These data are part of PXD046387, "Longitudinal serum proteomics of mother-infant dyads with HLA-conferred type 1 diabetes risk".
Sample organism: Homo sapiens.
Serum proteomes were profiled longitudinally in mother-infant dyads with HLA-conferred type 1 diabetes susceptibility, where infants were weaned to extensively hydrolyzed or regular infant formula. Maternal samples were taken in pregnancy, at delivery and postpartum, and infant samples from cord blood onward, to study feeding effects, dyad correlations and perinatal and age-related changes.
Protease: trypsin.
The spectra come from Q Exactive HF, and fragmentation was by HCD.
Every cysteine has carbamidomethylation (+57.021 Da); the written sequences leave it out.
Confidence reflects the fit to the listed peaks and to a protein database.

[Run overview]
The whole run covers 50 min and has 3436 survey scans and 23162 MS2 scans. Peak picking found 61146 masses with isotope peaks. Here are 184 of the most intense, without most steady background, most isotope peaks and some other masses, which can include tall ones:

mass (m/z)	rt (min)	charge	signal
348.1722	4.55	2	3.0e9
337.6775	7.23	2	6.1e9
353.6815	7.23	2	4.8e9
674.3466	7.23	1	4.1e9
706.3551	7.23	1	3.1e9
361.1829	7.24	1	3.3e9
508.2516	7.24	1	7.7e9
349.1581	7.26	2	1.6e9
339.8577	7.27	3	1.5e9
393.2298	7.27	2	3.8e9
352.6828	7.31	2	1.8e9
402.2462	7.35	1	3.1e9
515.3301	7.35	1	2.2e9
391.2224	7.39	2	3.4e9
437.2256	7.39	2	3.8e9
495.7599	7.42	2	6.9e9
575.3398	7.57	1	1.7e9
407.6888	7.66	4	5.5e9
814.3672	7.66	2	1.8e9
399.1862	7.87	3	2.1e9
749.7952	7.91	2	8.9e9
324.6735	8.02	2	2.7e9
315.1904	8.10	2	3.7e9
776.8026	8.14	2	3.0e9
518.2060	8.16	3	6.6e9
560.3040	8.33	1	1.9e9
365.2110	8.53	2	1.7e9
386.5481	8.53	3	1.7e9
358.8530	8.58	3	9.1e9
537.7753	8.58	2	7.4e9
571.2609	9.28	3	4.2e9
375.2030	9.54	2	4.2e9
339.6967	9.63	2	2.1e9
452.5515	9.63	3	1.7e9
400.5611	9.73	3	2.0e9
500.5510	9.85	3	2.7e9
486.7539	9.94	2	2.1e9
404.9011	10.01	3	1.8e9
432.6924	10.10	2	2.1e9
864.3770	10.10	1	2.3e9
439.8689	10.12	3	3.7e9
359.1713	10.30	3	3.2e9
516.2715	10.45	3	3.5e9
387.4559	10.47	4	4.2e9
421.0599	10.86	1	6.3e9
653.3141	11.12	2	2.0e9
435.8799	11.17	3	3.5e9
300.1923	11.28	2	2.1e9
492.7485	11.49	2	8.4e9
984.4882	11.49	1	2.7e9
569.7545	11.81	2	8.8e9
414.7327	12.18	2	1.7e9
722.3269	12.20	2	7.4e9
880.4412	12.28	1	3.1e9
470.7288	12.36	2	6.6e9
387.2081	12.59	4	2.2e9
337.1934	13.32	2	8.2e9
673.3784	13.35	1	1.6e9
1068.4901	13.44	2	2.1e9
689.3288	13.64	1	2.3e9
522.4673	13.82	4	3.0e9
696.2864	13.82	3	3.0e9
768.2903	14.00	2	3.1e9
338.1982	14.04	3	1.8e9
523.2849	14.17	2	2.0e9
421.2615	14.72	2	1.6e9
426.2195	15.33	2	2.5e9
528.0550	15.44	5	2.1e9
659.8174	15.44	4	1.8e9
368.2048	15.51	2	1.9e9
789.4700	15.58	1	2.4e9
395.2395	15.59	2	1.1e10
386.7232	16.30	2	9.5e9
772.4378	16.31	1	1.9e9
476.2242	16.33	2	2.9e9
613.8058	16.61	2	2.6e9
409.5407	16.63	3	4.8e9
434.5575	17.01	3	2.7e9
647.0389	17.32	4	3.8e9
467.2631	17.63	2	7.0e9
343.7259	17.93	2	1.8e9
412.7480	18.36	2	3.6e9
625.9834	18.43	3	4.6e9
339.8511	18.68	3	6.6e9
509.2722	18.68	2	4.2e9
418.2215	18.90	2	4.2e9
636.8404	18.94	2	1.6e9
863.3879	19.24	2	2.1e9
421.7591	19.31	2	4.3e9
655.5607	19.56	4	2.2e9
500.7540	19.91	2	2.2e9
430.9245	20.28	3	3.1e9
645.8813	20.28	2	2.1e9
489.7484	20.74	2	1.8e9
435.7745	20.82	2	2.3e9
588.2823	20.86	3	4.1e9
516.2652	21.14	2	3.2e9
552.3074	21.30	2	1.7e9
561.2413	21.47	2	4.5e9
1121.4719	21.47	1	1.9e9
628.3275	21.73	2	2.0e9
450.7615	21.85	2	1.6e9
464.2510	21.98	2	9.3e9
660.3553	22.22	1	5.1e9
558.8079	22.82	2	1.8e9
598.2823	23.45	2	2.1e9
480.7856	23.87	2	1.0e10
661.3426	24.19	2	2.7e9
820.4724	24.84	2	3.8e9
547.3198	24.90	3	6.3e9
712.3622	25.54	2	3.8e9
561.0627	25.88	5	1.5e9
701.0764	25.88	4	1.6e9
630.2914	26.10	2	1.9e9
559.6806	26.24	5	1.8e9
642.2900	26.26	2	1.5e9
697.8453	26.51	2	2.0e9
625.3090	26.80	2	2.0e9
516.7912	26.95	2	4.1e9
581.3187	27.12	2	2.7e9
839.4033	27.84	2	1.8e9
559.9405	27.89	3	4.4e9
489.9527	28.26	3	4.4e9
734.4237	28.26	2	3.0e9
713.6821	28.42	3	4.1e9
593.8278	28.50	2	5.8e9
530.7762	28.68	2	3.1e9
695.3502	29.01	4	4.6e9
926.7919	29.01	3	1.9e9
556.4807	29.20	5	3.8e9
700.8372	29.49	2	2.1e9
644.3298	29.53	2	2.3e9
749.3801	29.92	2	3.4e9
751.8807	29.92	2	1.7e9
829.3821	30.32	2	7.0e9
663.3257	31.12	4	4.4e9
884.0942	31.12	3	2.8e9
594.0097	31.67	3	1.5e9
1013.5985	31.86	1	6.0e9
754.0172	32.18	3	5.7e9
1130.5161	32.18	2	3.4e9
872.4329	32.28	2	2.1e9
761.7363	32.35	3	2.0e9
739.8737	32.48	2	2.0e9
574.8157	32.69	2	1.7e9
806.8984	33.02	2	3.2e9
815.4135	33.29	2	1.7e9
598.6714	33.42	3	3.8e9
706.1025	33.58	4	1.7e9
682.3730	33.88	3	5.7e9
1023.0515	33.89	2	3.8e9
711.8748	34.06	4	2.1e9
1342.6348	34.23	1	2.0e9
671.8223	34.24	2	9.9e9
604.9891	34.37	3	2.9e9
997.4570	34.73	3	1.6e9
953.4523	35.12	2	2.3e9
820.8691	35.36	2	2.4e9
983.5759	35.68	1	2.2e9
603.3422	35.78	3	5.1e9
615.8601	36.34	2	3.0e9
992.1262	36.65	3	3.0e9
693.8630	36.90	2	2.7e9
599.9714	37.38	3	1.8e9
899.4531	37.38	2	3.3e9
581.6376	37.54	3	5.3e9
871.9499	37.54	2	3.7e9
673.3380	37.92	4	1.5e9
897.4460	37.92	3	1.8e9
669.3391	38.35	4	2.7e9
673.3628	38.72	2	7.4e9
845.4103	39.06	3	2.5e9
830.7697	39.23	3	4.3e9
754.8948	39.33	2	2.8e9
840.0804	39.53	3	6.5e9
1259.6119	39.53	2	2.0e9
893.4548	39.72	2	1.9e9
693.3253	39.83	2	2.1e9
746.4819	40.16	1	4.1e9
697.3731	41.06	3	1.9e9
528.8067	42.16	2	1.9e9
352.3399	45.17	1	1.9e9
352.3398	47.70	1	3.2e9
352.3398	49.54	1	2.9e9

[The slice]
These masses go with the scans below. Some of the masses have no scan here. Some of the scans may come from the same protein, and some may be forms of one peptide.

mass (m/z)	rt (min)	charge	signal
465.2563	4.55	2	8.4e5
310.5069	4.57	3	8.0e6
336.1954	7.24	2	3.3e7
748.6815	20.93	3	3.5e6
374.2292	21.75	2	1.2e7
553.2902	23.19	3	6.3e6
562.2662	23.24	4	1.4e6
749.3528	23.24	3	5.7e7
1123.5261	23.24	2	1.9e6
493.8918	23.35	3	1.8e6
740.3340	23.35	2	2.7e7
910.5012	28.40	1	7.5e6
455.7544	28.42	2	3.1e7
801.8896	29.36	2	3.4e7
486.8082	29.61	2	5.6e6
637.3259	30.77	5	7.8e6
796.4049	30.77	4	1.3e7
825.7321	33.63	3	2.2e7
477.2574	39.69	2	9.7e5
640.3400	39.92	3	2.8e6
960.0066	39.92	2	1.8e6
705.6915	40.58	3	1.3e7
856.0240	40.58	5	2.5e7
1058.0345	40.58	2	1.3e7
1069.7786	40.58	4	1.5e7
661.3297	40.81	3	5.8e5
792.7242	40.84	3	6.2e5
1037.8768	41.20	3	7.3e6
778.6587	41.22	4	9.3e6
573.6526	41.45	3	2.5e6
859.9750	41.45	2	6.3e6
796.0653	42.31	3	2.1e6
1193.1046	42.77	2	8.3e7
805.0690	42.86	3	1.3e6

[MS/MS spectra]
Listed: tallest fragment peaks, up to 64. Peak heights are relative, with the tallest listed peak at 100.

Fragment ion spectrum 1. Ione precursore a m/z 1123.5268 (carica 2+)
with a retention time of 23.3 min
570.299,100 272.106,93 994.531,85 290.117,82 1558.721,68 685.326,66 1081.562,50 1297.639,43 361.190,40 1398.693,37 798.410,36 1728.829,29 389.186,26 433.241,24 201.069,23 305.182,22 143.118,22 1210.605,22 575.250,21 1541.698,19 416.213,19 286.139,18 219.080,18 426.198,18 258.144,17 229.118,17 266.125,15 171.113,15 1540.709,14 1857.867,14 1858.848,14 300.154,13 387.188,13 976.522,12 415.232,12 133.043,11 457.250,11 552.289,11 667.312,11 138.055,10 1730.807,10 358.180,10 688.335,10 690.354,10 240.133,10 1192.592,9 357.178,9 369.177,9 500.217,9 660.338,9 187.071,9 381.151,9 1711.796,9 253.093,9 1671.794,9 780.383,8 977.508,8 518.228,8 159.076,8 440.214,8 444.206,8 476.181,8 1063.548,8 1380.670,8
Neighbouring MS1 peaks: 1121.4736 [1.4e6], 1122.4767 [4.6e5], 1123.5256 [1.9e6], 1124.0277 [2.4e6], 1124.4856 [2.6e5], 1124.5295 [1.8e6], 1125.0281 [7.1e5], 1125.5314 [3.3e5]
Candidate sequences:
#1 MSAVEGICTSESPVIDHQGTK, 99%
Peak identities:
ion	m/z
imm. C(cam)	133.043
int(AV-28)	143.118
int(SA)	159.076
int(AV)	171.113
int(EG)	187.071
b2-18	201.069
b2	219.080
int(VE)	229.118
int(SAV-18)	240.133
int(DH)	253.093
int(SAV)	258.144
int(HQ)	266.125
b3-18	272.106
int(VEG)	286.139
b3	290.117
int(AVE)	300.154
y3	305.182
int(AVEG)	357.178
a4	361.190
int(DHQ)	381.151
int(SAVE)	387.188
b4	389.186
y4-18	415.232
y4-17	416.213
y4	433.241
b5-18	500.217
b5	518.228
y5-18	552.289
y5	570.299
b6	575.250
a7	660.338
y6-18	667.312
y6	685.326
b7	688.335
int(PVIDHQ)	690.354
y7	798.410
y9-18	976.522
y9-17	977.508
y9	994.531
y10-18	1063.548
y10	1081.562
y11-18	1192.592
y11	1210.605
y12	1297.639
y13-18	1380.670
y13	1398.693
y14-18	1540.709
y14-17	1541.698
y14	1558.721
y15	1671.794
y16-17	1711.796
y16	1728.829
y17	1857.867

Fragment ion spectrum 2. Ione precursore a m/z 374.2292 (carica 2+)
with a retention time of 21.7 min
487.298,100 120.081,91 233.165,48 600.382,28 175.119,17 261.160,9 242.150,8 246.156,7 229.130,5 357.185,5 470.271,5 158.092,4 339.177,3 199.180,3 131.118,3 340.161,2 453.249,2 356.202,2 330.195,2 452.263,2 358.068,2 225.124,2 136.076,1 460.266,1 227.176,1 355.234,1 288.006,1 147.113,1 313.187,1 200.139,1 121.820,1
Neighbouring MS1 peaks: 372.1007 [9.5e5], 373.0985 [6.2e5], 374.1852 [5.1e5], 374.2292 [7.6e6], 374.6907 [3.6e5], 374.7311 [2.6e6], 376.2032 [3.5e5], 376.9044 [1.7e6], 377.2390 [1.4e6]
Candidate sequences:
#1 FLGVGVR, 80%
#2 none of these, 20%
Peak identities:
ion	m/z
imm. F	120.081
y1-17	158.092
y1	175.119
a2	233.165
b2	261.160
int(GVGV)	313.187
y5-17	470.271
y5	487.298
y6	600.382

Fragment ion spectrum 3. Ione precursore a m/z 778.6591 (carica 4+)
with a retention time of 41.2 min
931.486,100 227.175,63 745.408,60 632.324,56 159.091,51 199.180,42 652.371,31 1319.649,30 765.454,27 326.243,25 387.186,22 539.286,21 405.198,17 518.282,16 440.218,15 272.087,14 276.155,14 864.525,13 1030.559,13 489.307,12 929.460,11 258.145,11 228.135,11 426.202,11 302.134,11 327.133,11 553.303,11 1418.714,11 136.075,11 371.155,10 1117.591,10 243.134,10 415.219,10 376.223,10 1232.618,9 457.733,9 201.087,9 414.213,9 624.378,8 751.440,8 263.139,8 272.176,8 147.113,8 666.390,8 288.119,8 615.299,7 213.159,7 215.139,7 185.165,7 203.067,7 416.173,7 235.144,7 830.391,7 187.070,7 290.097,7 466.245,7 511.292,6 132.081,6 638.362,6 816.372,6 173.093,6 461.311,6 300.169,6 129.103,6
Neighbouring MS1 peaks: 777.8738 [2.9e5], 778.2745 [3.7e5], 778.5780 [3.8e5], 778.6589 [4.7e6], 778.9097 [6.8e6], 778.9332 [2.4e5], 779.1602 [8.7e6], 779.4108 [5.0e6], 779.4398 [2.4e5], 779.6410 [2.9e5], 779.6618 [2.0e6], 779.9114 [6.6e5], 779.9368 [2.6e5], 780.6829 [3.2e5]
Candidate sequences:
#1 LLVYYIVTGEQTAELVSDSVWLNIEEK, 99%
Peak identities:
ion	m/z
y1-18	129.103
imm. Y	136.075
y1	147.113
imm. W	159.091
int(TA)	173.093
int(LV-28)	185.165
int(GE)	187.070
a2	199.180
int(AE)	201.087
int(SD)	203.067
int(LV)	213.159
int(EL-28)	215.139
b2	227.175
int(LN)	228.135
int(VY-28)	235.144
int(EL)	243.134
y2-18	258.145
int(VY)	263.139
int(SDS-18)	272.087
int(WL-28)	272.176
y2	276.155
int(TGE)	288.119
int(SDS)	290.097
int(WL)	300.169
int(TAE)	302.134
b3	326.243
int(YY)	327.133
int(LVY)	376.223
y3-18	387.186
y3	405.198
int(WLN)	414.213
int(TAEL)	415.219
int(VYY)	426.202
int(YYI)	440.218
y7-17^2	457.733
a4	461.311
y7^2	466.245
b4	489.307
y4	518.282
int(LVYY)	539.286
y5-17	615.299
a5	624.378
y5	632.324
b5	652.371
y6	745.408
b6	765.454
b7	864.525
y7	931.486
y8	1030.559
y9	1117.591
y10	1232.618
y11	1319.649
y12	1418.714

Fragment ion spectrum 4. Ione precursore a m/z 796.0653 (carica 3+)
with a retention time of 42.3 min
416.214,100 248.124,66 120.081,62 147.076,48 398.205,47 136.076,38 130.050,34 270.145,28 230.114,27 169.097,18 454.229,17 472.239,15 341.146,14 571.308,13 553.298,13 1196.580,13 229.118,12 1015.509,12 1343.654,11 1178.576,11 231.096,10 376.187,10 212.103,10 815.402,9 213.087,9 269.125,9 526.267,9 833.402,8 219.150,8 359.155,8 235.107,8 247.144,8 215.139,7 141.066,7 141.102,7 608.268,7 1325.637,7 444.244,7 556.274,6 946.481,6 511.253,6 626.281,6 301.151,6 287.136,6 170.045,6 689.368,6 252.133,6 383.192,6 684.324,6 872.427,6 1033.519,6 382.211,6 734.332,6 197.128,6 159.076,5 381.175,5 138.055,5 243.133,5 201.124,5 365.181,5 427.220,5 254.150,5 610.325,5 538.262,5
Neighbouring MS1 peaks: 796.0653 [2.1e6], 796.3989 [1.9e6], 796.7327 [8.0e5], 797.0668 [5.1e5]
Candidate sequences:
#1 AGTELVN[+0.9840]FLSYFVELGTQPATQ, 95%
Peak identities:
ion	m/z
imm. F	120.081
y1-17	130.050
imm. Y	136.076
int(GT-18)	141.066
int(PA-28)	141.102
y1	147.076
int(GT)	159.076
int(PA)	169.097
int(LS)	201.124
b3-18	212.103
int(EL-28)	215.139
int(FV-28)	219.150
int(VE)	229.118
b3	230.114
y2-17	231.096
int(EL)	243.133
int(FV)	247.144
y2	248.124
int(PAT-18)	252.133
int(GTQ-18)	269.125
int(PAT)	270.145
int(GTQ)	287.136
y3-18	301.151
b4-18	341.146
b4	359.155
int(N[+0.9840]FL)	376.187
y4-18	398.205
y4	416.214
a5	444.244
b5-18	454.229
b5	472.239
int(FLSY)	511.253
b6-18	553.298
b6	571.308
y7-18	684.324
b8	833.402
b9	946.481
b10-18	1015.509
b10	1033.519
b11-18	1178.576
b11	1196.580
b12-18	1325.637
b12	1343.654

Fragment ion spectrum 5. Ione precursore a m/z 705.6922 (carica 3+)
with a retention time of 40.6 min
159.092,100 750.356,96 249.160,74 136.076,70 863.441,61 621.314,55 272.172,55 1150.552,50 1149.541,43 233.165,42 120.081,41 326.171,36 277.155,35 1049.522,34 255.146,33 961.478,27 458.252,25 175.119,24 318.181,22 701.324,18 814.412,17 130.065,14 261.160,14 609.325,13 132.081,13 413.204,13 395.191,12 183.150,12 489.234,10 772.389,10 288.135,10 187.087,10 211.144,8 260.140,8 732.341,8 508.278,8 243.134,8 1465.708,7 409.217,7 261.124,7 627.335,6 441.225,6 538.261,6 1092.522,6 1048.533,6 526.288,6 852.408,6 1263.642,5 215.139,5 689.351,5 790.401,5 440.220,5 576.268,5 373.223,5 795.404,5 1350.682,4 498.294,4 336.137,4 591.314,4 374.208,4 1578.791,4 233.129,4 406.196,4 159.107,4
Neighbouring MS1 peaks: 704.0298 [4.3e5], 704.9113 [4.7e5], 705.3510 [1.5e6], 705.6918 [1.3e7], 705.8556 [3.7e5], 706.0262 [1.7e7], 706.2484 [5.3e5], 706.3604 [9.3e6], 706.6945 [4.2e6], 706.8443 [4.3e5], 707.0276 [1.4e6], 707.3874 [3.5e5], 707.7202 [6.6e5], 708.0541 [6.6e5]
Candidate sequences:
#1 YIYPLDSLTWIEYWPR, 99%
Peak identities:
ion	m/z
imm. Y	136.076
imm. W	159.092
y1	175.119
int(PL-28)	183.150
int(PL)	211.144
int(LT)	215.139
int(YP-28)	233.129
int(IE)	243.134
a2	249.160
y2-17	255.146
int(TW-28)	260.140
int(YP)	261.124
y2	272.172
b2	277.155
int(TW)	288.135
int(PLD)	326.171
int(IYP)	374.208
int(IEY)	406.196
int(PLDS)	413.204
b3	440.220
y3-17	441.225
y3	458.252
int(YPLD)	489.234
int(PLDSL)	526.288
y4	621.314
int(PLDSLT)	627.335
y5-18	732.341
y5	750.356
b7	852.408
y6	863.441
b9-18	1048.533
y7	1049.522
y9	1263.642
y10	1350.682
y11	1465.708
y12	1578.791

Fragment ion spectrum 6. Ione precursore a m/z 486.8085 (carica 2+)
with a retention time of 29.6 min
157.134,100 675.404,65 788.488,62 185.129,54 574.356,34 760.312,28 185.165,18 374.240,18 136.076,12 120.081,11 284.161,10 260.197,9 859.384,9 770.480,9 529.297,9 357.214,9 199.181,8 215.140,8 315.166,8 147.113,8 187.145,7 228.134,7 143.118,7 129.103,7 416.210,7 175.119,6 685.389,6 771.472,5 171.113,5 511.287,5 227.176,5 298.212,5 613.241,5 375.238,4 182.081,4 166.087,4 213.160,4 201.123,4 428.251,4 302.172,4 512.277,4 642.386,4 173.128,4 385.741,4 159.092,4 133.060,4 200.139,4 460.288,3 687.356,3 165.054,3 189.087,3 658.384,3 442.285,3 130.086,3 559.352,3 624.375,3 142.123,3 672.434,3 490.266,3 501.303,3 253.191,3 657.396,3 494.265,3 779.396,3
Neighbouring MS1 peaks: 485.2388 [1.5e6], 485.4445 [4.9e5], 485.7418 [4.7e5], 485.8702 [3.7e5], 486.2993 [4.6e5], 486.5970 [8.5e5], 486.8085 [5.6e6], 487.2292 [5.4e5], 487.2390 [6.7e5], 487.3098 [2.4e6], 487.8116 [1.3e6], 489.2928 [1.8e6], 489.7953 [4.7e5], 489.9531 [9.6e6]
Candidate sequences:
#1 ALLTSLNLK, 99%
Peak identities:
ion	m/z
y1-18	129.103
y1-17	130.086
y1	147.113
a2	157.134
int(SL-28)	173.128
b2	185.129
int(LT-28)	187.145
int(TS)	189.087
int(LL-28)	199.181
int(LN-28)	200.139
int(SL)	201.123
int(LT)	215.140
int(LL)	227.176
int(LN)	228.134
y2	260.197
int(LTS-18)	284.161
b3	298.212
int(LTS)	302.172
int(SLN)	315.166
y3-17	357.214
y3	374.240
y7-18^2	385.741
int(SLNL)	428.251
y8-18^2	442.285
y5	574.356
y6-18	657.396
y6	675.404
y7-18	770.480
y7	788.488

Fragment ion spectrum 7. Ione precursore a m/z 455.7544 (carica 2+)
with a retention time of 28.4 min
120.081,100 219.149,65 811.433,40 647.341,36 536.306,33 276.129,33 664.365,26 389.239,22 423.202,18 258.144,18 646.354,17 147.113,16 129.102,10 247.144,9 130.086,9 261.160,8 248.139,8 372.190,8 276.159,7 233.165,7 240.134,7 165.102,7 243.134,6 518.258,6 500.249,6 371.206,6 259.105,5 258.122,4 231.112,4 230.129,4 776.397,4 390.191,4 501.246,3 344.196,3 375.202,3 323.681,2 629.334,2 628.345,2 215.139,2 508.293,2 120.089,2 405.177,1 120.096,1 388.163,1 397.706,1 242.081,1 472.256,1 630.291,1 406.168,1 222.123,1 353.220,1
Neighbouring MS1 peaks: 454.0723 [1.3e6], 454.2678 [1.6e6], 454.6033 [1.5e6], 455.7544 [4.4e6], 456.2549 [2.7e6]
Candidate sequences:
#1 VFQFLEK, 99%
Peak identities:
ion	m/z
imm. F	120.081
y1-18	129.102
y1-17	130.086
y1	147.113
int(LE-28)	215.139
a2	219.149
int(FL-28)	233.165
int(LE)	243.134
b2	247.144
y2-18	258.144
int(FL)	261.160
y5-18^2	323.681
b3	375.202
y3	389.239
y6-17^2	397.706
int(FQF)	423.202
int(QFLE)	518.258
y4	536.306
y5-18	646.354
y5-17	647.341
y5	664.365
y6	811.433

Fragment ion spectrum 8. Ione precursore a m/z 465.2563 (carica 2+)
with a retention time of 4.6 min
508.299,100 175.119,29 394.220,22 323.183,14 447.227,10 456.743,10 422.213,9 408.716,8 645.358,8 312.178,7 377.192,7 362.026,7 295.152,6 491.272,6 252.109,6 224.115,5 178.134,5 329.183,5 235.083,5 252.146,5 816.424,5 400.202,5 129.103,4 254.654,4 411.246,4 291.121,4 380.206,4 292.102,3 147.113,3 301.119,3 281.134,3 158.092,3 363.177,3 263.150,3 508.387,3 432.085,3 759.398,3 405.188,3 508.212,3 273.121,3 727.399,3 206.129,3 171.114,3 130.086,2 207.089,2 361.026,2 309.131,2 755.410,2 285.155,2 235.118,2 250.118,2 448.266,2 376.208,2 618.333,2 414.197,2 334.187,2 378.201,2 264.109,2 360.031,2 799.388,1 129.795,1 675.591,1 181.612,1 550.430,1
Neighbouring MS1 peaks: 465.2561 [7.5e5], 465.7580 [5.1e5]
Candidate sequences:
#1 LGNHPVHR, 99%
Peak identities:
ion	m/z
y1-17	158.092
b2	171.114
y1	175.119
int(NH-28)	224.115
int(HP)	235.118
int(NH)	252.109
y4^2	254.654
b3	285.155
y2-17	295.152
int(GNH)	309.131
y2	312.178
y5^2	323.183
int(HPV)	334.187
b7^2	378.201
y6^2	380.206
y3-17	394.220
y7-17^2	400.202
b4-17	405.188
y7^2	408.716
y3	411.246
b4	422.213
precursor-17^2	456.743
y4-17	491.272
y4	508.299
b6	618.333
y5	645.358
y6	759.398
y7-17	799.388
y7	816.424

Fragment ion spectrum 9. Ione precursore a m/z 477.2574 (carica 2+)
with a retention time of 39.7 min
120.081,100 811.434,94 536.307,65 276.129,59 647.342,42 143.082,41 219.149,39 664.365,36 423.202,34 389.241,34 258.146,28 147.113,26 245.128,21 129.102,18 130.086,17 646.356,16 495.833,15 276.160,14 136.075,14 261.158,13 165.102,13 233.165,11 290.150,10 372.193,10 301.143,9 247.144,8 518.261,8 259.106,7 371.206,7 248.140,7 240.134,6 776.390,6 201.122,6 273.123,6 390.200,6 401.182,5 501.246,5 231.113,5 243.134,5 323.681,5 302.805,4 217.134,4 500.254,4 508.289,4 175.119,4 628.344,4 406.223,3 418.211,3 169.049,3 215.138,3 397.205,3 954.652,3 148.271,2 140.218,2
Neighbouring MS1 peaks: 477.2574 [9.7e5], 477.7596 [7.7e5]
Compared with scan 7, this peptide measures about 43.01 Da heavier. Recurring here: scan 7's y1, y3, y4, y5 and y6. Moved by the same mass: scan 7's b2 to 290.150, b3 to 418.211.
Candidate sequences:
#1 [+43.0058]-VFQFLEK, 80%
#2 none of these, 20%
Peak identities:
ion	m/z
imm. F	120.081
y1-18	129.102
y1-17	130.086
b1	143.082
y1	147.113
int(LE-28)	215.138
int(FL-28)	233.165
int(LE)	243.134
y2-18	258.146
int(FL)	261.158
y2	276.160
b2	290.150
y5-18^2	323.681
int(FLE-18)	372.193
y3	389.241
int(FLE)	390.200
b3-17	401.182
y6^2	406.223
b3	418.211
int(FQF)	423.202
int(QFLE)	518.261
y4	536.307
y5-18	646.356
y5-17	647.342
y5	664.365
y6	811.434

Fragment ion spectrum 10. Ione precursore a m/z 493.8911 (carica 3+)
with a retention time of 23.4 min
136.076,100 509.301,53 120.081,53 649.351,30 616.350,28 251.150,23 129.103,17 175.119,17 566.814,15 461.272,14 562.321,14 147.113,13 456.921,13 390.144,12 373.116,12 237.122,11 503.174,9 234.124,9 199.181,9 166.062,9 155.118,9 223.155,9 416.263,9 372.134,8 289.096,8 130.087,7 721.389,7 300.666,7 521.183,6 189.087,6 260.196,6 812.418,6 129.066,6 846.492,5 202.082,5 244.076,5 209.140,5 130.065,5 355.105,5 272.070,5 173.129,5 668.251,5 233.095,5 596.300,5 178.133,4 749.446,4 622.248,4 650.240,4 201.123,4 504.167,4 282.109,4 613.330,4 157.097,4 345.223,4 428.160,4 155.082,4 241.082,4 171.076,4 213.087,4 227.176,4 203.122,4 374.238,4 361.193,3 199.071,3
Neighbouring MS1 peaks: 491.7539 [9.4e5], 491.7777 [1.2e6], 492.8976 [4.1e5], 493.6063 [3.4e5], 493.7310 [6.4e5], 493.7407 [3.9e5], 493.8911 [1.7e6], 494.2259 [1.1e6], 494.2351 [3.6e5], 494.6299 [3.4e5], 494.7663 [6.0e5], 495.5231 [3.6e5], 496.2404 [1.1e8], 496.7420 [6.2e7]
Candidate sequences:
#1 QCTMFYSTSNIK, 99%
Peak identities:
ion	m/z
imm. F	120.081
y1-18	129.103
y1-17	130.087
imm. Y	136.076
y1	147.113
int(ST-18)	171.076
int(ST)	189.087
int(SN)	202.082
int(TM)	233.095
y2	260.196
b2-17	272.070
b2	289.096
b3-18	372.134
b3-17	373.116
y3	374.238
b3	390.144
y4	461.272
b4-18	503.174
b4	521.183
y5	562.321
y6	649.351
b5-18	650.240
b5	668.251
y7	812.418

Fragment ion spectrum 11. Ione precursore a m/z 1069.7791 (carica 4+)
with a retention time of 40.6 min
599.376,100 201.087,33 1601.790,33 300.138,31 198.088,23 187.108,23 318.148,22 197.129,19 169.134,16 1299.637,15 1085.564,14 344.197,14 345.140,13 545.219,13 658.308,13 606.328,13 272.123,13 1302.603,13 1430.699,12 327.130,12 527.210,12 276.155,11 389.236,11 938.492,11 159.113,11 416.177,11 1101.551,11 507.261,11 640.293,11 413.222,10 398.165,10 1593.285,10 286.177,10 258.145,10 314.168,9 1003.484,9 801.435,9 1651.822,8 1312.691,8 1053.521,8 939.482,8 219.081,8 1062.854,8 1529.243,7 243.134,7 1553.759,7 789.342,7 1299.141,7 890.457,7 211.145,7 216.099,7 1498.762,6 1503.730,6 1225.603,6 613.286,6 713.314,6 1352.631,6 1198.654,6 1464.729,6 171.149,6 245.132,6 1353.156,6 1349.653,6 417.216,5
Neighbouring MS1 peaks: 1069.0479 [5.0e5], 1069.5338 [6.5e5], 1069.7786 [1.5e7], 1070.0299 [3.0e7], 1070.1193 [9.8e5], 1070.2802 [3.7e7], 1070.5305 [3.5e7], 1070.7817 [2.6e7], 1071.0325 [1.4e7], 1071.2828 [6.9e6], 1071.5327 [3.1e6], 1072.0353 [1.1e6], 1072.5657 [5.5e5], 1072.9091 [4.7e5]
Candidate sequences:
#1 GSAEAELMSVVPVFYVFHYLETGNHWNIFHSDPLIEK, 99%
Peak identities:
ion	m/z
int(SV-28)	159.113
int(VP-28)	169.134
int(SV)	187.108
int(VP)	197.129
b3-18	198.088
int(AE)	201.087
int(PL)	211.145
b3	216.099
int(MS)	219.081
int(EL)	243.134
int(LM)	245.132
y2-18	258.145
int(AEA)	272.123
y2	276.155
int(SVV)	286.177
int(MSV-18)	300.138
int(AEL)	314.168
int(MSV)	318.148
b4-18	327.130
int(PVF)	344.197
b4	345.140
y3	389.236
b5-18	398.165
b5	416.177
int(MSVV)	417.216
int(PVFY)	507.261
b6-18	527.210
b6	545.219
y5	599.376
int(PVFYV)	606.328
b7-18	640.293
b7	658.308
b8	789.342
y7	801.435
y8	938.492
y9	1085.564
y10	1198.654
y20^2	1225.603
y21^2	1299.141
y21^2+i	1299.637
y11	1312.691
y12	1498.762
y24^2	1503.730
y26-17^2	1593.285
y26^2	1601.790

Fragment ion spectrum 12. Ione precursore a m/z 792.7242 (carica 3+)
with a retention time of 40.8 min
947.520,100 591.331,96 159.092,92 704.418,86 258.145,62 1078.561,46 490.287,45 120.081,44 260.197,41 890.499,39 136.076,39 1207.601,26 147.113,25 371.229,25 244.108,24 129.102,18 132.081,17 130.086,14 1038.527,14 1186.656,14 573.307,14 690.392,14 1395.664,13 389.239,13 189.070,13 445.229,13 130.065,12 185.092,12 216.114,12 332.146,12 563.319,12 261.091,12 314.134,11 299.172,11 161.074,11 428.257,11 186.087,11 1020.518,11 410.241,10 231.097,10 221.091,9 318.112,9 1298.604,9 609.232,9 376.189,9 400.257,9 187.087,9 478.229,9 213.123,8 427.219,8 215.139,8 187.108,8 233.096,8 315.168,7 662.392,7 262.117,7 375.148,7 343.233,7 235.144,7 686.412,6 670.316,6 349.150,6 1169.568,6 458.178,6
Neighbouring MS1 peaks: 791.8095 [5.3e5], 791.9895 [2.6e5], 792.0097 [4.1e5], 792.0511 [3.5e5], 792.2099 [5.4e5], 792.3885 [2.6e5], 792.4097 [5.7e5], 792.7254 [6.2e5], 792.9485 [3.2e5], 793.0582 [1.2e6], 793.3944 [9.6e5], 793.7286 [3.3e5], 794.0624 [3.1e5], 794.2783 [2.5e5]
Candidate sequences:
#1 SGLLGYVSGFGMEMGWLTTELK, 99%
Peak identities:
ion	m/z
imm. F	120.081
y1-18	129.102
y1-17	130.086
imm. Y	136.076
y1	147.113
imm. W	159.092
int(GM-28)	161.074
int(VS)	187.108
int(GM)	189.070
int(LT)	215.139
int(GW-28)	216.114
int(GY)	221.091
int(TE)	231.097
int(ME-28)	233.096
int(GW)	244.108
b3	258.145
y2	260.197
int(ME)	261.091
int(GFG)	262.117
int(TTE-18)	314.134
int(GME)	318.112
int(TTE)	332.146
a4	343.233
int(SGFG)	349.150
b4	371.229
int(MGW)	375.148
y3	389.239
b5-18	410.241
int(LTTE)	445.229
y4	490.287
b6-18	573.307
y5	591.331
y6-18	686.412
y6	704.418
y7	890.499
y8	947.520
b11-18	1020.518
b11	1038.527
y9	1078.561
b12	1169.568
y10	1207.601
b13	1298.604
y12	1395.664

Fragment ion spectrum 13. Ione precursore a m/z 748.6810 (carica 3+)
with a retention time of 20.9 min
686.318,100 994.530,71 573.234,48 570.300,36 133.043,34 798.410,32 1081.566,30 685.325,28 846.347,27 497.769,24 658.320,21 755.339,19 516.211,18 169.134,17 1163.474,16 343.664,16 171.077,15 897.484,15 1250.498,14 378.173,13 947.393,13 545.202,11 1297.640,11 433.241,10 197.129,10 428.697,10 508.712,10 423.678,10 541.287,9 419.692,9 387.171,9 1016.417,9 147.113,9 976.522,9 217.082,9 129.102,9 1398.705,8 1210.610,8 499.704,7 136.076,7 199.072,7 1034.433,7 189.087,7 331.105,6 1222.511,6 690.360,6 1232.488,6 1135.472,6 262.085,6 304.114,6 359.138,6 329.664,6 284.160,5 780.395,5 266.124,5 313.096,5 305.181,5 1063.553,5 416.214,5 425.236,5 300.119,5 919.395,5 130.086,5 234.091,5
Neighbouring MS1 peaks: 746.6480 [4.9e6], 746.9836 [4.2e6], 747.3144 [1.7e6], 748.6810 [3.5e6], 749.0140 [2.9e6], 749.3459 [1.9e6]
Compared with scan 1, the neutral mass is about 2.02 Da lighter. The peaks in common include scan 1's y5, y6, y7, y9, y10, y11, y12 and y13. Shifted by that mass: scan 1's b4 to 387.171, b5 to 516.211, b6 to 573.234, b7 to 686.318.
Candidate sequences:
#1 M[+15.9949]S[-18.0106]AVEGICTSESPVIDHQGTK, 60%
#2 M[+15.9949]SAVE[-18.0106]GICTSESPVIDHQGTK, 25%
#3 none of these, 15%
These differ only in where the modification sits.
Peak identities (best match):
ion	m/z
y1-18	129.102
y1-17	130.086
imm. C(cam)	133.043
y1	147.113
int(PV-28)	169.134
int(TS-18)	171.077
int(TS)	189.087
int(PV)	197.129
int(SE-18)	199.072
int(SE)	217.082
int(CT-28)	234.091
int(CT)	262.085
int(HQ)	266.124
int(SPV)	284.160
int(SES)	304.114
y3	305.181
b4	387.171
y4-17	416.214
int(PVID)	425.236
y4	433.241
y9^2	497.769
b5	516.211
y10^2	541.287
y5	570.300
b6	573.234
a7	658.320
y6	685.325
b7	686.318
int(PVIDHQ)	690.360
y7-18	780.395
y7	798.410
b8	846.347
y8	897.484
b9	947.393
y9-18	976.522
y9	994.530
b10-18	1016.417
b10	1034.433
y10-18	1063.553
y10	1081.566
a11	1135.472
b11	1163.474
y11	1210.610
a12	1222.511
b12-18	1232.488
b12	1250.498
y12	1297.640
y13	1398.705

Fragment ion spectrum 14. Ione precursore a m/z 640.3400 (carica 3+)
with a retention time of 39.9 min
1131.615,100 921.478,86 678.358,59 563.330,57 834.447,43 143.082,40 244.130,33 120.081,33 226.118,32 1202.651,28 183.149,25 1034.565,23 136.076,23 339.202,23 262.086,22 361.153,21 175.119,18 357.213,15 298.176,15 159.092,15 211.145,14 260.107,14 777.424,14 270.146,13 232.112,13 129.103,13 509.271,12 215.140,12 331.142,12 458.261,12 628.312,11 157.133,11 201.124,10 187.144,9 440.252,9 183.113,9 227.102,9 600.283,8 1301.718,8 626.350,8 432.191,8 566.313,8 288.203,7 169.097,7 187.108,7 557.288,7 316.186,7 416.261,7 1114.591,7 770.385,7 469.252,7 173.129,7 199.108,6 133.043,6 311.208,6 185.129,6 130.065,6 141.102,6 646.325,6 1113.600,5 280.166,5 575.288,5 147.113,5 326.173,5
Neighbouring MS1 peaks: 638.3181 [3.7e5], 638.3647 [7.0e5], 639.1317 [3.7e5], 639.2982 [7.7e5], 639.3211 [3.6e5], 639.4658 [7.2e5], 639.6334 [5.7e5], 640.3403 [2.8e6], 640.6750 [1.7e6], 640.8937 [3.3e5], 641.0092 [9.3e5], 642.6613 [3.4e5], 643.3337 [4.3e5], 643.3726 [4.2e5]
Candidate sequences:
#1 [+43.0058]-VTLTCVAPLSGVDFQLR, 85%
#2 none of these, 15%
Peak identities:
ion	m/z
imm. F	120.081
imm. C(cam)	133.043
int(AP-28)	141.102
b1	143.082
int(AP)	169.097
int(LS-28)	173.129
y1	175.119
int(LS-18)	183.113
int(PL-28)	183.149
int(TL-28)	187.144
int(LS)	201.124
int(PL)	211.145
int(TL)	215.140
b2-18	226.118
int(CV-28)	232.112
b2	244.130
int(CV)	260.107
int(TC)	262.086
int(PLS-18)	280.166
y2	288.203
int(PLS)	298.176
int(TLT)	316.186
int(CVA)	331.142
b3-18	339.202
b3	357.213
int(TCV)	361.153
y3	416.261
int(TCVA)	432.191
b4-18	440.252
b4	458.261
y9-17^2	509.271
y4	563.330
y10^2	566.313
b5-18	600.283
y5	678.358
b7-18	770.385
y6	777.424
y7	834.447
y8	921.478
y9	1034.565
y10-18	1113.600
y10-17	1114.591
y10	1131.615
y11	1202.651
y12	1301.718

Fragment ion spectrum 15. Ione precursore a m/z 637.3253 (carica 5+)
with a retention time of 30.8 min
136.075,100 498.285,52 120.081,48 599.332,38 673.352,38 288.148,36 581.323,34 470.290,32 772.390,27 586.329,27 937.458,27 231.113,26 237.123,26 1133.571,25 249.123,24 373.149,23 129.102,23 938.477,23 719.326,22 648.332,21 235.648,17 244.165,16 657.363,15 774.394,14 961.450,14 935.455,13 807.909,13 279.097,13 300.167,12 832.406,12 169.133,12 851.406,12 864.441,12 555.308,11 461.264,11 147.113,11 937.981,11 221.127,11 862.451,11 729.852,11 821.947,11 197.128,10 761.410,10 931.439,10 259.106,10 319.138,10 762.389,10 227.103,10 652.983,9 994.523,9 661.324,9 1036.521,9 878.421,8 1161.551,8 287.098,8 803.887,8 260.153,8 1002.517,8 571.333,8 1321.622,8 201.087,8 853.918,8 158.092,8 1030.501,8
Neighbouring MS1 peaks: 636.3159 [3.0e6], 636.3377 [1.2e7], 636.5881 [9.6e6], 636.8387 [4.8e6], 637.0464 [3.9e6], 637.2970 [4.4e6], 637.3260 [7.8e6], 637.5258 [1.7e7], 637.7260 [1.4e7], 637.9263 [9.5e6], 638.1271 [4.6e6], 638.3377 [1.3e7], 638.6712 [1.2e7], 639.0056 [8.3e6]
Candidate sequences:
#1 RMPITYDNGFLFIHTDKPVYTPDQSVK, 99%
Peak identities:
ion	m/z
imm. F	120.081
y1-18	129.102
imm. Y	136.075
y1	147.113
int(PV-28)	169.133
int(PV)	197.128
a2	260.153
int(YD)	279.097
int(DNG)	287.098
b2	288.148
b5^2	300.167
int(NGF)	319.138
y4	461.264
a4	470.290
b4	498.285
a5	571.333
b5-18	581.323
b5	599.332
y6	673.352
b6	762.389
y7	774.394
y14^2	807.909
y15^2	864.441
y8	937.458
y16^2	937.981
y16^2+i	938.477
b16^2	961.450
y17^2	994.523
y9	1036.521
y10	1133.571

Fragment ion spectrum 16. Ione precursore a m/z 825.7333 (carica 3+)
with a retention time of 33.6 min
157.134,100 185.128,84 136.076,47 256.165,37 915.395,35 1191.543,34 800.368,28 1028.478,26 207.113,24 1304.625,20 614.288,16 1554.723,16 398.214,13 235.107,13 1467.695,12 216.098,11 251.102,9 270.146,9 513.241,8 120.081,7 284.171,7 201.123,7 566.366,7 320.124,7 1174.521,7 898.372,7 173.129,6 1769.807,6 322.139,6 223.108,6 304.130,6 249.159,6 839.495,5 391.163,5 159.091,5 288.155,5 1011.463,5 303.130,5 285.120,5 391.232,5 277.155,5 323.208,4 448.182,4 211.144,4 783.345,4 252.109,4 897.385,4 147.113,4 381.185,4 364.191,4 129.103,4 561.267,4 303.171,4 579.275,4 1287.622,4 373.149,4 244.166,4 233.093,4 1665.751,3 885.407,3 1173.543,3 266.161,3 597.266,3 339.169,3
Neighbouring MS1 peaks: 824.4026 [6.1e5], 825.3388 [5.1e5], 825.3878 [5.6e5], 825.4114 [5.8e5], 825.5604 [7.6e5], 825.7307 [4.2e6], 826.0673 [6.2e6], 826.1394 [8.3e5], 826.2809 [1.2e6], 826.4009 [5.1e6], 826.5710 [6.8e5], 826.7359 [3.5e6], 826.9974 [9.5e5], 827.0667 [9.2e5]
Candidate sequences:
#1 AIAYSSLSQSYLYIDWTDNHK, 99%
Peak identities:
ion	m/z
y1-18	129.103
imm. Y	136.076
y1	147.113
a2	157.134
imm. W	159.091
int(SL-28)	173.129
b2	185.128
int(SL)	201.123
int(AY-28)	207.113
int(SQ)	216.098
int(YS-28)	223.108
int(YS-18)	233.093
int(AY)	235.107
int(YL-28)	249.159
int(YS)	251.102
int(NH)	252.109
b3	256.165
y2-18	266.161
int(SSL-18)	270.146
int(YL)	277.155
y2	284.171
int(SQS-18)	285.120
int(SSL)	288.155
int(SQS)	303.130
int(AYS-18)	304.130
int(AYS)	322.139
y3-17	381.185
y3	398.214
y4	513.241
y5-17	597.266
y5	614.288
y6-17	783.345
y6	800.368
y14^2	885.407
y7-18	897.385
y7-17	898.372
y7	915.395
y8	1028.478
y9-17	1174.521
y9	1191.543
y10	1304.625
y11	1467.695
y12	1554.723
y13-17	1665.751
y14	1769.807

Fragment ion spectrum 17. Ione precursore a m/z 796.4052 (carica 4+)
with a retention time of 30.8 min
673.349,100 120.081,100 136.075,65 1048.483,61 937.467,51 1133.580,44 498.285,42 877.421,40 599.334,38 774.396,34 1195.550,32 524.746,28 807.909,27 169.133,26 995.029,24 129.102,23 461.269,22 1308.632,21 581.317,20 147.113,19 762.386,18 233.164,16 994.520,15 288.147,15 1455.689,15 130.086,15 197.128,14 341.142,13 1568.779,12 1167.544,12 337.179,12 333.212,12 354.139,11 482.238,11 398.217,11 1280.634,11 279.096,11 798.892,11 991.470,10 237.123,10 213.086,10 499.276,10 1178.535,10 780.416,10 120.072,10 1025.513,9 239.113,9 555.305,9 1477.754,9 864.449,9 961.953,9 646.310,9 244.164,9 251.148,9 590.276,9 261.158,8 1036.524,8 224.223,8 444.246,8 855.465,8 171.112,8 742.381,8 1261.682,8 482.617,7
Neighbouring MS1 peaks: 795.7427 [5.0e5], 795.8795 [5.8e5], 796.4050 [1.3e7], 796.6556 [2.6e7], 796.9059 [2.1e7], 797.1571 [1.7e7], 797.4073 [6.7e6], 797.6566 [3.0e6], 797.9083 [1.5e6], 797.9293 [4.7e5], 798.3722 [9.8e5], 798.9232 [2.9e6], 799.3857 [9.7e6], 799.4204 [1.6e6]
The same neutral mass as scan 15, at another charge and at about the same time. Recurring here: scan 15's y6, y7, y8, y9, y10, y14^2, y15^2 and y17^2.
Candidate sequences:
#1 RMPITYDNGFLFIHTDKPVYTPDQSVK, 99%
Peak identities:
ion	m/z
imm. F	120.081
y1-18	129.102
y1-17	130.086
imm. Y	136.075
y1	147.113
int(PV-28)	169.133
int(PV)	197.128
int(PD)	213.086
int(FL-28)	233.164
int(HT)	239.113
int(IH)	251.148
int(FL)	261.158
int(YD)	279.096
b2	288.147
y3	333.212
y6^2	337.179
int(PDQ)	341.142
int(HTD)	354.139
int(FIH)	398.217
y4-17	444.246
y4	461.269
b4	498.285
b9^2	524.746
b5-18	581.317
int(PITYD)	590.276
b5	599.334
b11-17^2	646.310
y6	673.349
b6	762.386
y7	774.396
y14-18^2	798.892
y14^2	807.909
y15^2	864.449
b7	877.421
y8	937.467
b8	991.470
y17^2	994.520
y17^2+i	995.029
b17^2	1025.513
y9	1036.524
b9	1048.483
y10	1133.580
b10-17	1178.535
b10	1195.550
y11	1261.682
a11	1280.634
b11	1308.632
b12	1455.689
y13	1477.754
b13	1568.779

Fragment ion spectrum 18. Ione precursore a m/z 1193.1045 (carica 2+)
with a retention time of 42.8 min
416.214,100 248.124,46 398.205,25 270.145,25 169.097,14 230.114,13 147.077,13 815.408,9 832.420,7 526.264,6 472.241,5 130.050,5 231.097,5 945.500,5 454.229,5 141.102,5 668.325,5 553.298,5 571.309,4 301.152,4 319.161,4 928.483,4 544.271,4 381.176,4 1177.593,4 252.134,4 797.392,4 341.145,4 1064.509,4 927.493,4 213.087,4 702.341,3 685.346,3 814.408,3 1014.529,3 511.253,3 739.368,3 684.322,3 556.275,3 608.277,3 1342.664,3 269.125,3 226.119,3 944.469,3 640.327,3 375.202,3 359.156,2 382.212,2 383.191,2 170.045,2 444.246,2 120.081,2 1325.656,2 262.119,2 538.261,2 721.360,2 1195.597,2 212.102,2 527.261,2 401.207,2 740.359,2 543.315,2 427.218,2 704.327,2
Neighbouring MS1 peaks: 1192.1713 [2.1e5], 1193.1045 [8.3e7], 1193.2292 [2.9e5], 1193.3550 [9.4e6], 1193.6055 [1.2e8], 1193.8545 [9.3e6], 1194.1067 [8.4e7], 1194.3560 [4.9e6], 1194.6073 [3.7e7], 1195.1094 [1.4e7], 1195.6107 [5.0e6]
Against scan 4, the neutral mass is about 0.98 Da lighter. Recurring here: scan 4's b3, b4, b5, b6, y1, y2 and y4. Moved by the same mass: that scan's b8 to 832.420, b9 to 945.500, b11 to 1195.597, b12 to 1342.664.
Candidate sequences:
#1 AGTELVNFLSYFVELGTQPATQ, 99%
Peak identities:
ion	m/z
imm. F	120.081
y1-17	130.050
int(PA-28)	141.102
y1	147.077
int(PA)	169.097
b3-18	212.102
int(QP)	226.119
b3	230.114
y2-17	231.097
y2	248.124
int(PAT-18)	252.134
int(NF)	262.119
int(PAT)	270.145
y3-18	301.152
y3	319.161
b4-18	341.145
b4	359.156
int(NFL)	375.202
y4-18	398.205
y4	416.214
a5	444.246
b5-18	454.229
b5	472.241
int(FLSY)	511.253
y5-18	526.264
a6	543.315
y5	544.271
b6-18	553.298
b6	571.309
b7-17	668.325
b7	685.346
y7	702.341
b8-18	814.408
b8	832.420
b9-18	927.493
b9-17	928.483
y9	944.469
b9	945.500
b10-18	1014.529
b11-18	1177.593
b11	1195.597
b12	1342.664

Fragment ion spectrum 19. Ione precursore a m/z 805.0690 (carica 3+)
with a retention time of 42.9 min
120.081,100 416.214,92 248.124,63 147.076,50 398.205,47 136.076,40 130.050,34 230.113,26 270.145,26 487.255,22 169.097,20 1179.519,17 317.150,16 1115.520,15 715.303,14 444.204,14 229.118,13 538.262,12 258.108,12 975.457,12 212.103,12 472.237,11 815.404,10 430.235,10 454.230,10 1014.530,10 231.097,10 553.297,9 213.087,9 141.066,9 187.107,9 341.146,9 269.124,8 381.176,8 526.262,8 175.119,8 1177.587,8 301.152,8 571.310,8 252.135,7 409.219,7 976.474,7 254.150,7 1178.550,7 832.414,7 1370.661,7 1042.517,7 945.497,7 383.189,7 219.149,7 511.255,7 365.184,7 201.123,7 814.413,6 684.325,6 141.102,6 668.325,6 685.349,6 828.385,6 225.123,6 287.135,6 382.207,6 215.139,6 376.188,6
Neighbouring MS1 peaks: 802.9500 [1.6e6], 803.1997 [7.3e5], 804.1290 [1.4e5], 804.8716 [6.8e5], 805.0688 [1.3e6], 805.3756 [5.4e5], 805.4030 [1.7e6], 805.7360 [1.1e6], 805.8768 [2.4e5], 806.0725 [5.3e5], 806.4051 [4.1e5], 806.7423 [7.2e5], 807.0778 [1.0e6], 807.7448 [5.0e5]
Candidate sequences:
#1 AGTELVNFLS[+27.9949]YFVELGTQPATQ, 30%
#2 none of these, 70%
Peak identities:
ion	m/z
imm. F	120.081
y1-17	130.050
imm. Y	136.076
int(PA-28)	141.102
y1	147.076
int(PA)	169.097
int(LS[+27.9949]-28)	201.123
b3-18	212.103
int(LS[+27.9949])	229.118
b3	230.113
y2-17	231.097
y2	248.124
int(PAT-18)	252.135
int(GTQ-18)	269.124
int(PAT)	270.145
int(GTQ)	287.135
y3-18	301.152
b4-18	341.146
int(FLS[+27.9949])	376.188
y4-18	398.205
y4	416.214
b5-18	454.230
b5	472.237
y5-18	526.262
b6-18	553.297
b6	571.310
b7-17	668.325
y7-18	684.325
b7	685.349
b8-18	814.413
b8	832.414
b9	945.497
b10-18	1042.517
b12	1370.661

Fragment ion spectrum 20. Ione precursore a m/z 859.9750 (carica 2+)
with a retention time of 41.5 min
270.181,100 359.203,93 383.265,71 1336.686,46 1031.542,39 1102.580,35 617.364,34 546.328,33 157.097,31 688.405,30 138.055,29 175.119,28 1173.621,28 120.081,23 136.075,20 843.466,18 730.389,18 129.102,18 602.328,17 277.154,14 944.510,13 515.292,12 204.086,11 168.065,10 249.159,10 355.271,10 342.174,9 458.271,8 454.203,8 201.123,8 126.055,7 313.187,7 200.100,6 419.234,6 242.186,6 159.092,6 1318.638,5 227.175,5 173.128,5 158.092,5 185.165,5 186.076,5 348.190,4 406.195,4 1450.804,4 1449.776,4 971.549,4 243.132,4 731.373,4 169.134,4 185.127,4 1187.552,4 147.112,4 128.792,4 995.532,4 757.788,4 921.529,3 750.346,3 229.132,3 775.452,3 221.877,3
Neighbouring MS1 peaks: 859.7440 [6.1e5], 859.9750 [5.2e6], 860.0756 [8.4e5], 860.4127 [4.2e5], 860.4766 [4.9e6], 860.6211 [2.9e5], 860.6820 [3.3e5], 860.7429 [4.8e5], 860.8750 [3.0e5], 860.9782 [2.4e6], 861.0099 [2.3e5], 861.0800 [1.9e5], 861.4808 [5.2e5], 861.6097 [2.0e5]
Candidate sequences:
#1 [+43.0058]-LLIYAASTLQSGVPSR, 90%
Peak identities:
ion	m/z
a1	129.102
imm. Y	136.075
b1	157.097
y1-17	158.092
y1	175.119
int(LI)	227.175
a2	242.186
int(IY-28)	249.159
b2	270.181
int(IY)	277.154
y3-17	342.174
int(IYA)	348.190
a3	355.271
y3	359.203
b3	383.265
y4	458.271
y5	515.292
b4	546.328
y6	602.328
b5	617.364
b6	688.405
y7	730.389
y8	843.466
y9	944.510
b9-18	971.549
y10	1031.542
y11	1102.580
y12	1173.621
y13	1336.686
y14	1449.776

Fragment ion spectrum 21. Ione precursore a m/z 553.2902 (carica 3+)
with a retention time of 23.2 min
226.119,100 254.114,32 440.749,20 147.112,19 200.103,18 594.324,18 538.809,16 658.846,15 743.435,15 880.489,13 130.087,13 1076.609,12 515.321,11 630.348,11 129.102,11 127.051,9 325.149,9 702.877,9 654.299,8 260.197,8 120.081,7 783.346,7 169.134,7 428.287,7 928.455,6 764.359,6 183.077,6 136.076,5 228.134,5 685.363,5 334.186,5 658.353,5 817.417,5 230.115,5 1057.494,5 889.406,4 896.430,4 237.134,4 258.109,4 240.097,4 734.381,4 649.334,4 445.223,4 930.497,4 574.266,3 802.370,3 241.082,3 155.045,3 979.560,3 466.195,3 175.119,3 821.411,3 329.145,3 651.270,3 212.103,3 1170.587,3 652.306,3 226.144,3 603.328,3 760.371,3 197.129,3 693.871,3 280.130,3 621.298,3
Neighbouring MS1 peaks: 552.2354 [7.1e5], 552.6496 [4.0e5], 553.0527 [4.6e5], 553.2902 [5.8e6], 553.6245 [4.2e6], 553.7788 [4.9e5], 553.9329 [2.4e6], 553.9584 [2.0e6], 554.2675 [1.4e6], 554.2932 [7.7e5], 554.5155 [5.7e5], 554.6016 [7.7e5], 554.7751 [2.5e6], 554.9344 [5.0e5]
Candidate sequences:
#1 N[-17.0265]GVAQEPVHLDSPAIK, 70%
#2 none of these, 30%
Peak identities:
ion	m/z
a2	127.051
y1-18	129.102
y1-17	130.087
y1	147.112
b2	155.045
int(PV-28)	169.134
int(PV)	197.129
int(AQ)	200.103
a3	226.119
int(GVA)	228.134
int(QE-28)	230.115
int(VH)	237.134
int(QE-18)	240.097
b3	254.114
int(QE)	258.109
y2	260.197
b4	325.149
int(AQE)	329.145
int(PVH)	334.186
y4	428.287
y8^2	440.749
y5	515.321
y10^2	538.809
y11-18^2	594.324
y11^2	603.328
y6	630.348
int(PVHLDS)	649.334
y12-18^2	658.353
y12-17^2	658.846
y13-18^2	693.871
y13^2	702.877
y7	743.435
b8-18	760.371
y8	880.489
y9	979.560
y10	1076.609

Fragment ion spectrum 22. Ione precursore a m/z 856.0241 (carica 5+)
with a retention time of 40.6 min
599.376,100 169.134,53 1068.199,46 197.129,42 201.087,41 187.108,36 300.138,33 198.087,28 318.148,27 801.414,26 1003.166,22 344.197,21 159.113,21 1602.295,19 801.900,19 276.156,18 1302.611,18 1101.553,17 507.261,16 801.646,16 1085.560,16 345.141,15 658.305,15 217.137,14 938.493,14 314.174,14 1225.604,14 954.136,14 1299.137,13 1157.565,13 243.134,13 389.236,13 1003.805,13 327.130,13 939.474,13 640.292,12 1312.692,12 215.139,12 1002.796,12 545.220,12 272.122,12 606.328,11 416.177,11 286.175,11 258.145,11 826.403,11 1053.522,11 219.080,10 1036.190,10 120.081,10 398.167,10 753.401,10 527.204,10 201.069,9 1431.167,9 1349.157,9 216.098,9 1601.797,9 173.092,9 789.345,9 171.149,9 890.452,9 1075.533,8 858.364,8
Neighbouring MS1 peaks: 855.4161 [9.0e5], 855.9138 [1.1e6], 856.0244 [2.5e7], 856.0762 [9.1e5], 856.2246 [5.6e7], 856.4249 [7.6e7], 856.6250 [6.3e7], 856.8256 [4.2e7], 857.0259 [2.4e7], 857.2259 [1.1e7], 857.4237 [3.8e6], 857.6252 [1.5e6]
Same neutral mass as scan 11, in a different charge state and at about the same time. Recurring here: scan 11's y3, y5, y8, y9, y11, y20^2, y21^2 and y26^2.
Candidate sequences:
#1 GSAEAELMSVVPVFYVFHYLETGNHWNIFHSDPLIEK, 90%
Peak identities:
ion	m/z
imm. F	120.081
b3-18	198.087
b3	216.098
y2-18	258.145
int(AEA)	272.122
y2	276.156
int(SVV)	286.175
int(MSV-18)	300.138
int(AEL)	314.174
int(MSV)	318.148
b4-18	327.130
int(PVF)	344.197
b4	345.141
y3	389.236
b5-18	398.167
b5	416.177
int(PVFY)	507.261
b6-18	527.204
b6	545.220
y5	599.376
int(PVFYV)	606.328
b7-18	640.292
b7	658.305
int(PVFYVF)	753.401
b8	789.345
b9-18	858.364
y8	938.493
y26^3	1068.199
y18^2	1075.533
y9	1085.560
y20^2	1225.604
y21^2	1299.137
y11	1312.692
y26^2	1601.797
y26^2+i	1602.295

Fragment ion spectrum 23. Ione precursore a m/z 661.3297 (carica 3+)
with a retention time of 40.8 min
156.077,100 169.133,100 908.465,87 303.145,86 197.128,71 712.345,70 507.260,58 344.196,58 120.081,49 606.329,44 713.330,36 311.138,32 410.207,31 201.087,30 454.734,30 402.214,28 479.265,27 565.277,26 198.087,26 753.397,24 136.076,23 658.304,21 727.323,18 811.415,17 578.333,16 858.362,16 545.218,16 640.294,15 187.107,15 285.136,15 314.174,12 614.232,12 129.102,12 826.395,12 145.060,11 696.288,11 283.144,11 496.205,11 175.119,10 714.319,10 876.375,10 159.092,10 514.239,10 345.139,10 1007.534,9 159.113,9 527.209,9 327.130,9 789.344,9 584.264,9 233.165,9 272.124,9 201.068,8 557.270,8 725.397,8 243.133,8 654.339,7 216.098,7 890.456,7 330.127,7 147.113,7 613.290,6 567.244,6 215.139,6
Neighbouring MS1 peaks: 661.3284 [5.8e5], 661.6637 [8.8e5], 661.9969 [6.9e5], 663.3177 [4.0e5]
Relative to scan 22, this peptide measures about 2294.12 Da lighter. The peaks in common include scan 22's b3, b4, b6, b7 and b8. Moved by the same mass, divided by the ion's charge: scan 22's y26^2 to 454.734 (y7^2 here).
Candidate sequences:
#1 GSAEAELMSVVPVFYVFH, 99%
Peak identities:
ion	m/z
imm. F	120.081
imm. Y	136.076
b2	145.060
y1	156.077
int(SV-28)	159.113
int(VP-28)	169.133
int(SV)	187.107
int(VP)	197.128
b3-18	198.087
int(AE)	201.087
int(EL-28)	215.139
b3	216.098
int(EL)	243.133
int(AEA)	272.124
y4^2	283.144
y2-18	285.136
y2	303.145
int(FY)	311.138
b4-18	327.130
int(EAE)	330.127
int(PVF)	344.196
b4	345.139
y3	402.214
int(VFY)	410.207
y7^2	454.734
int(PVFY)	507.260
b6-18	527.209
b6	545.218
y4	565.277
int(PVFYV)	606.329
b7-18	640.294
b7	658.304
y5	712.345
int(PVFYVF)	753.397
b8	789.344
y6	811.415
b9-18	858.362
b9	876.375
y7	908.465
y8	1007.534

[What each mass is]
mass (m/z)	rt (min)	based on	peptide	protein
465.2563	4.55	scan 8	LGNHPVHR	C1RL
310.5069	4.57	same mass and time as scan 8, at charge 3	LGNHPVHR	C1RL
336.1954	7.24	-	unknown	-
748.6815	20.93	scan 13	M[+15.9949]S[-18.0106]AVEGICTSESPVIDHQGTK (site uncertain)	C5
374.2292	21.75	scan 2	FLGVGVR (uncertain)	APOL1, if the peptide is right
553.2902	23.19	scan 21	N[-17.0265]GVAQEPVHLDSPAIK (uncertain)	A1BG, if the peptide is right
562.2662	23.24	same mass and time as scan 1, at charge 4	MSAVEGICTSESPVIDHQGTK	C5
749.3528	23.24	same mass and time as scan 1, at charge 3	MSAVEGICTSESPVIDHQGTK	C5
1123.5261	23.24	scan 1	MSAVEGICTSESPVIDHQGTK	C5
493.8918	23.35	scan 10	QCTMFYSTSNIK	C5
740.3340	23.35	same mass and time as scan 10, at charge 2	QCTMFYSTSNIK	C5
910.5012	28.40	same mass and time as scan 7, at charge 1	VFQFLEK	C5 (or a close relative)
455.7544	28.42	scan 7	VFQFLEK	C5 (or a close relative)
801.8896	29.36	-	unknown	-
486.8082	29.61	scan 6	ALLTSLNLK	C5
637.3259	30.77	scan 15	RMPITYDNGFLFIHTDKPVYTPDQSVK	C5
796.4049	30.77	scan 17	RMPITYDNGFLFIHTDKPVYTPDQSVK	C5
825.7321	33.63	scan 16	AIAYSSLSQSYLYIDWTDNHK	C5
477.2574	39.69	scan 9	[+43.0058]-VFQFLEK (uncertain)	C5 (or a close relative), if the peptide is right
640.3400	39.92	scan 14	[+43.0058]-VTLTCVAPLSGVDFQLR	A1BG
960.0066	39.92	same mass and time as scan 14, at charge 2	[+43.0058]-VTLTCVAPLSGVDFQLR	A1BG
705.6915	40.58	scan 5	YIYPLDSLTWIEYWPR	C5
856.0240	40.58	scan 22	GSAEAELMSVVPVFYVFHYLETGNHWNIFHSDPLIEK	C5
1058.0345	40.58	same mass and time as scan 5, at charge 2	YIYPLDSLTWIEYWPR	C5
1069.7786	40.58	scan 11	GSAEAELMSVVPVFYVFHYLETGNHWNIFHSDPLIEK	C5
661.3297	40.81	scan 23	GSAEAELMSVVPVFYVFH	C5
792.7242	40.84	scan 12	SGLLGYVSGFGMEMGWLTTELK	C1RL
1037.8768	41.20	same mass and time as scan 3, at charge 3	LLVYYIVTGEQTAELVSDSVWLNIEEK	C5
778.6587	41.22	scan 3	LLVYYIVTGEQTAELVSDSVWLNIEEK	C5
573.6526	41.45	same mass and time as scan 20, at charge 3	[+43.0058]-LLIYAASTLQSGVPSR	IGKV1-27 (or a close relative)
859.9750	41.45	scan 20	[+43.0058]-LLIYAASTLQSGVPSR	IGKV1-27 (or a close relative)
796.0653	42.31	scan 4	AGTELVN[+0.9840]FLSYFVELGTQPATQ	APOA2
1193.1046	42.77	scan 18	AGTELVNFLSYFVELGTQPATQ	APOA2
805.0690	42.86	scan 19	AGTELVNFLS[+27.9949]YFVELGTQPATQ (only a guess)	APOA2, if the peptide is right

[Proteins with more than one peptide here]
- Scans 1, 3, 5, 6, 7, 10, 11, 13, 15, 16, 17, 22 and 23: 10 peptides of Complement C5 (C5, P01031). These scans cover residues 116-142, 454-474, 540-566, 623-629, 859-879, 1006-1042, 1254-1262, 1504-1515 and 1635-1650 of its 1676 residues. 1 of the peptides could also come from a close relative. Scan 9 may belong here too.
- Scans 8 and 12: 2 peptides of Complement C1r subcomponent-like protein (C1RL, Q9NZP8). These scans cover residues 314-321 and 369-390 of its 487 residues.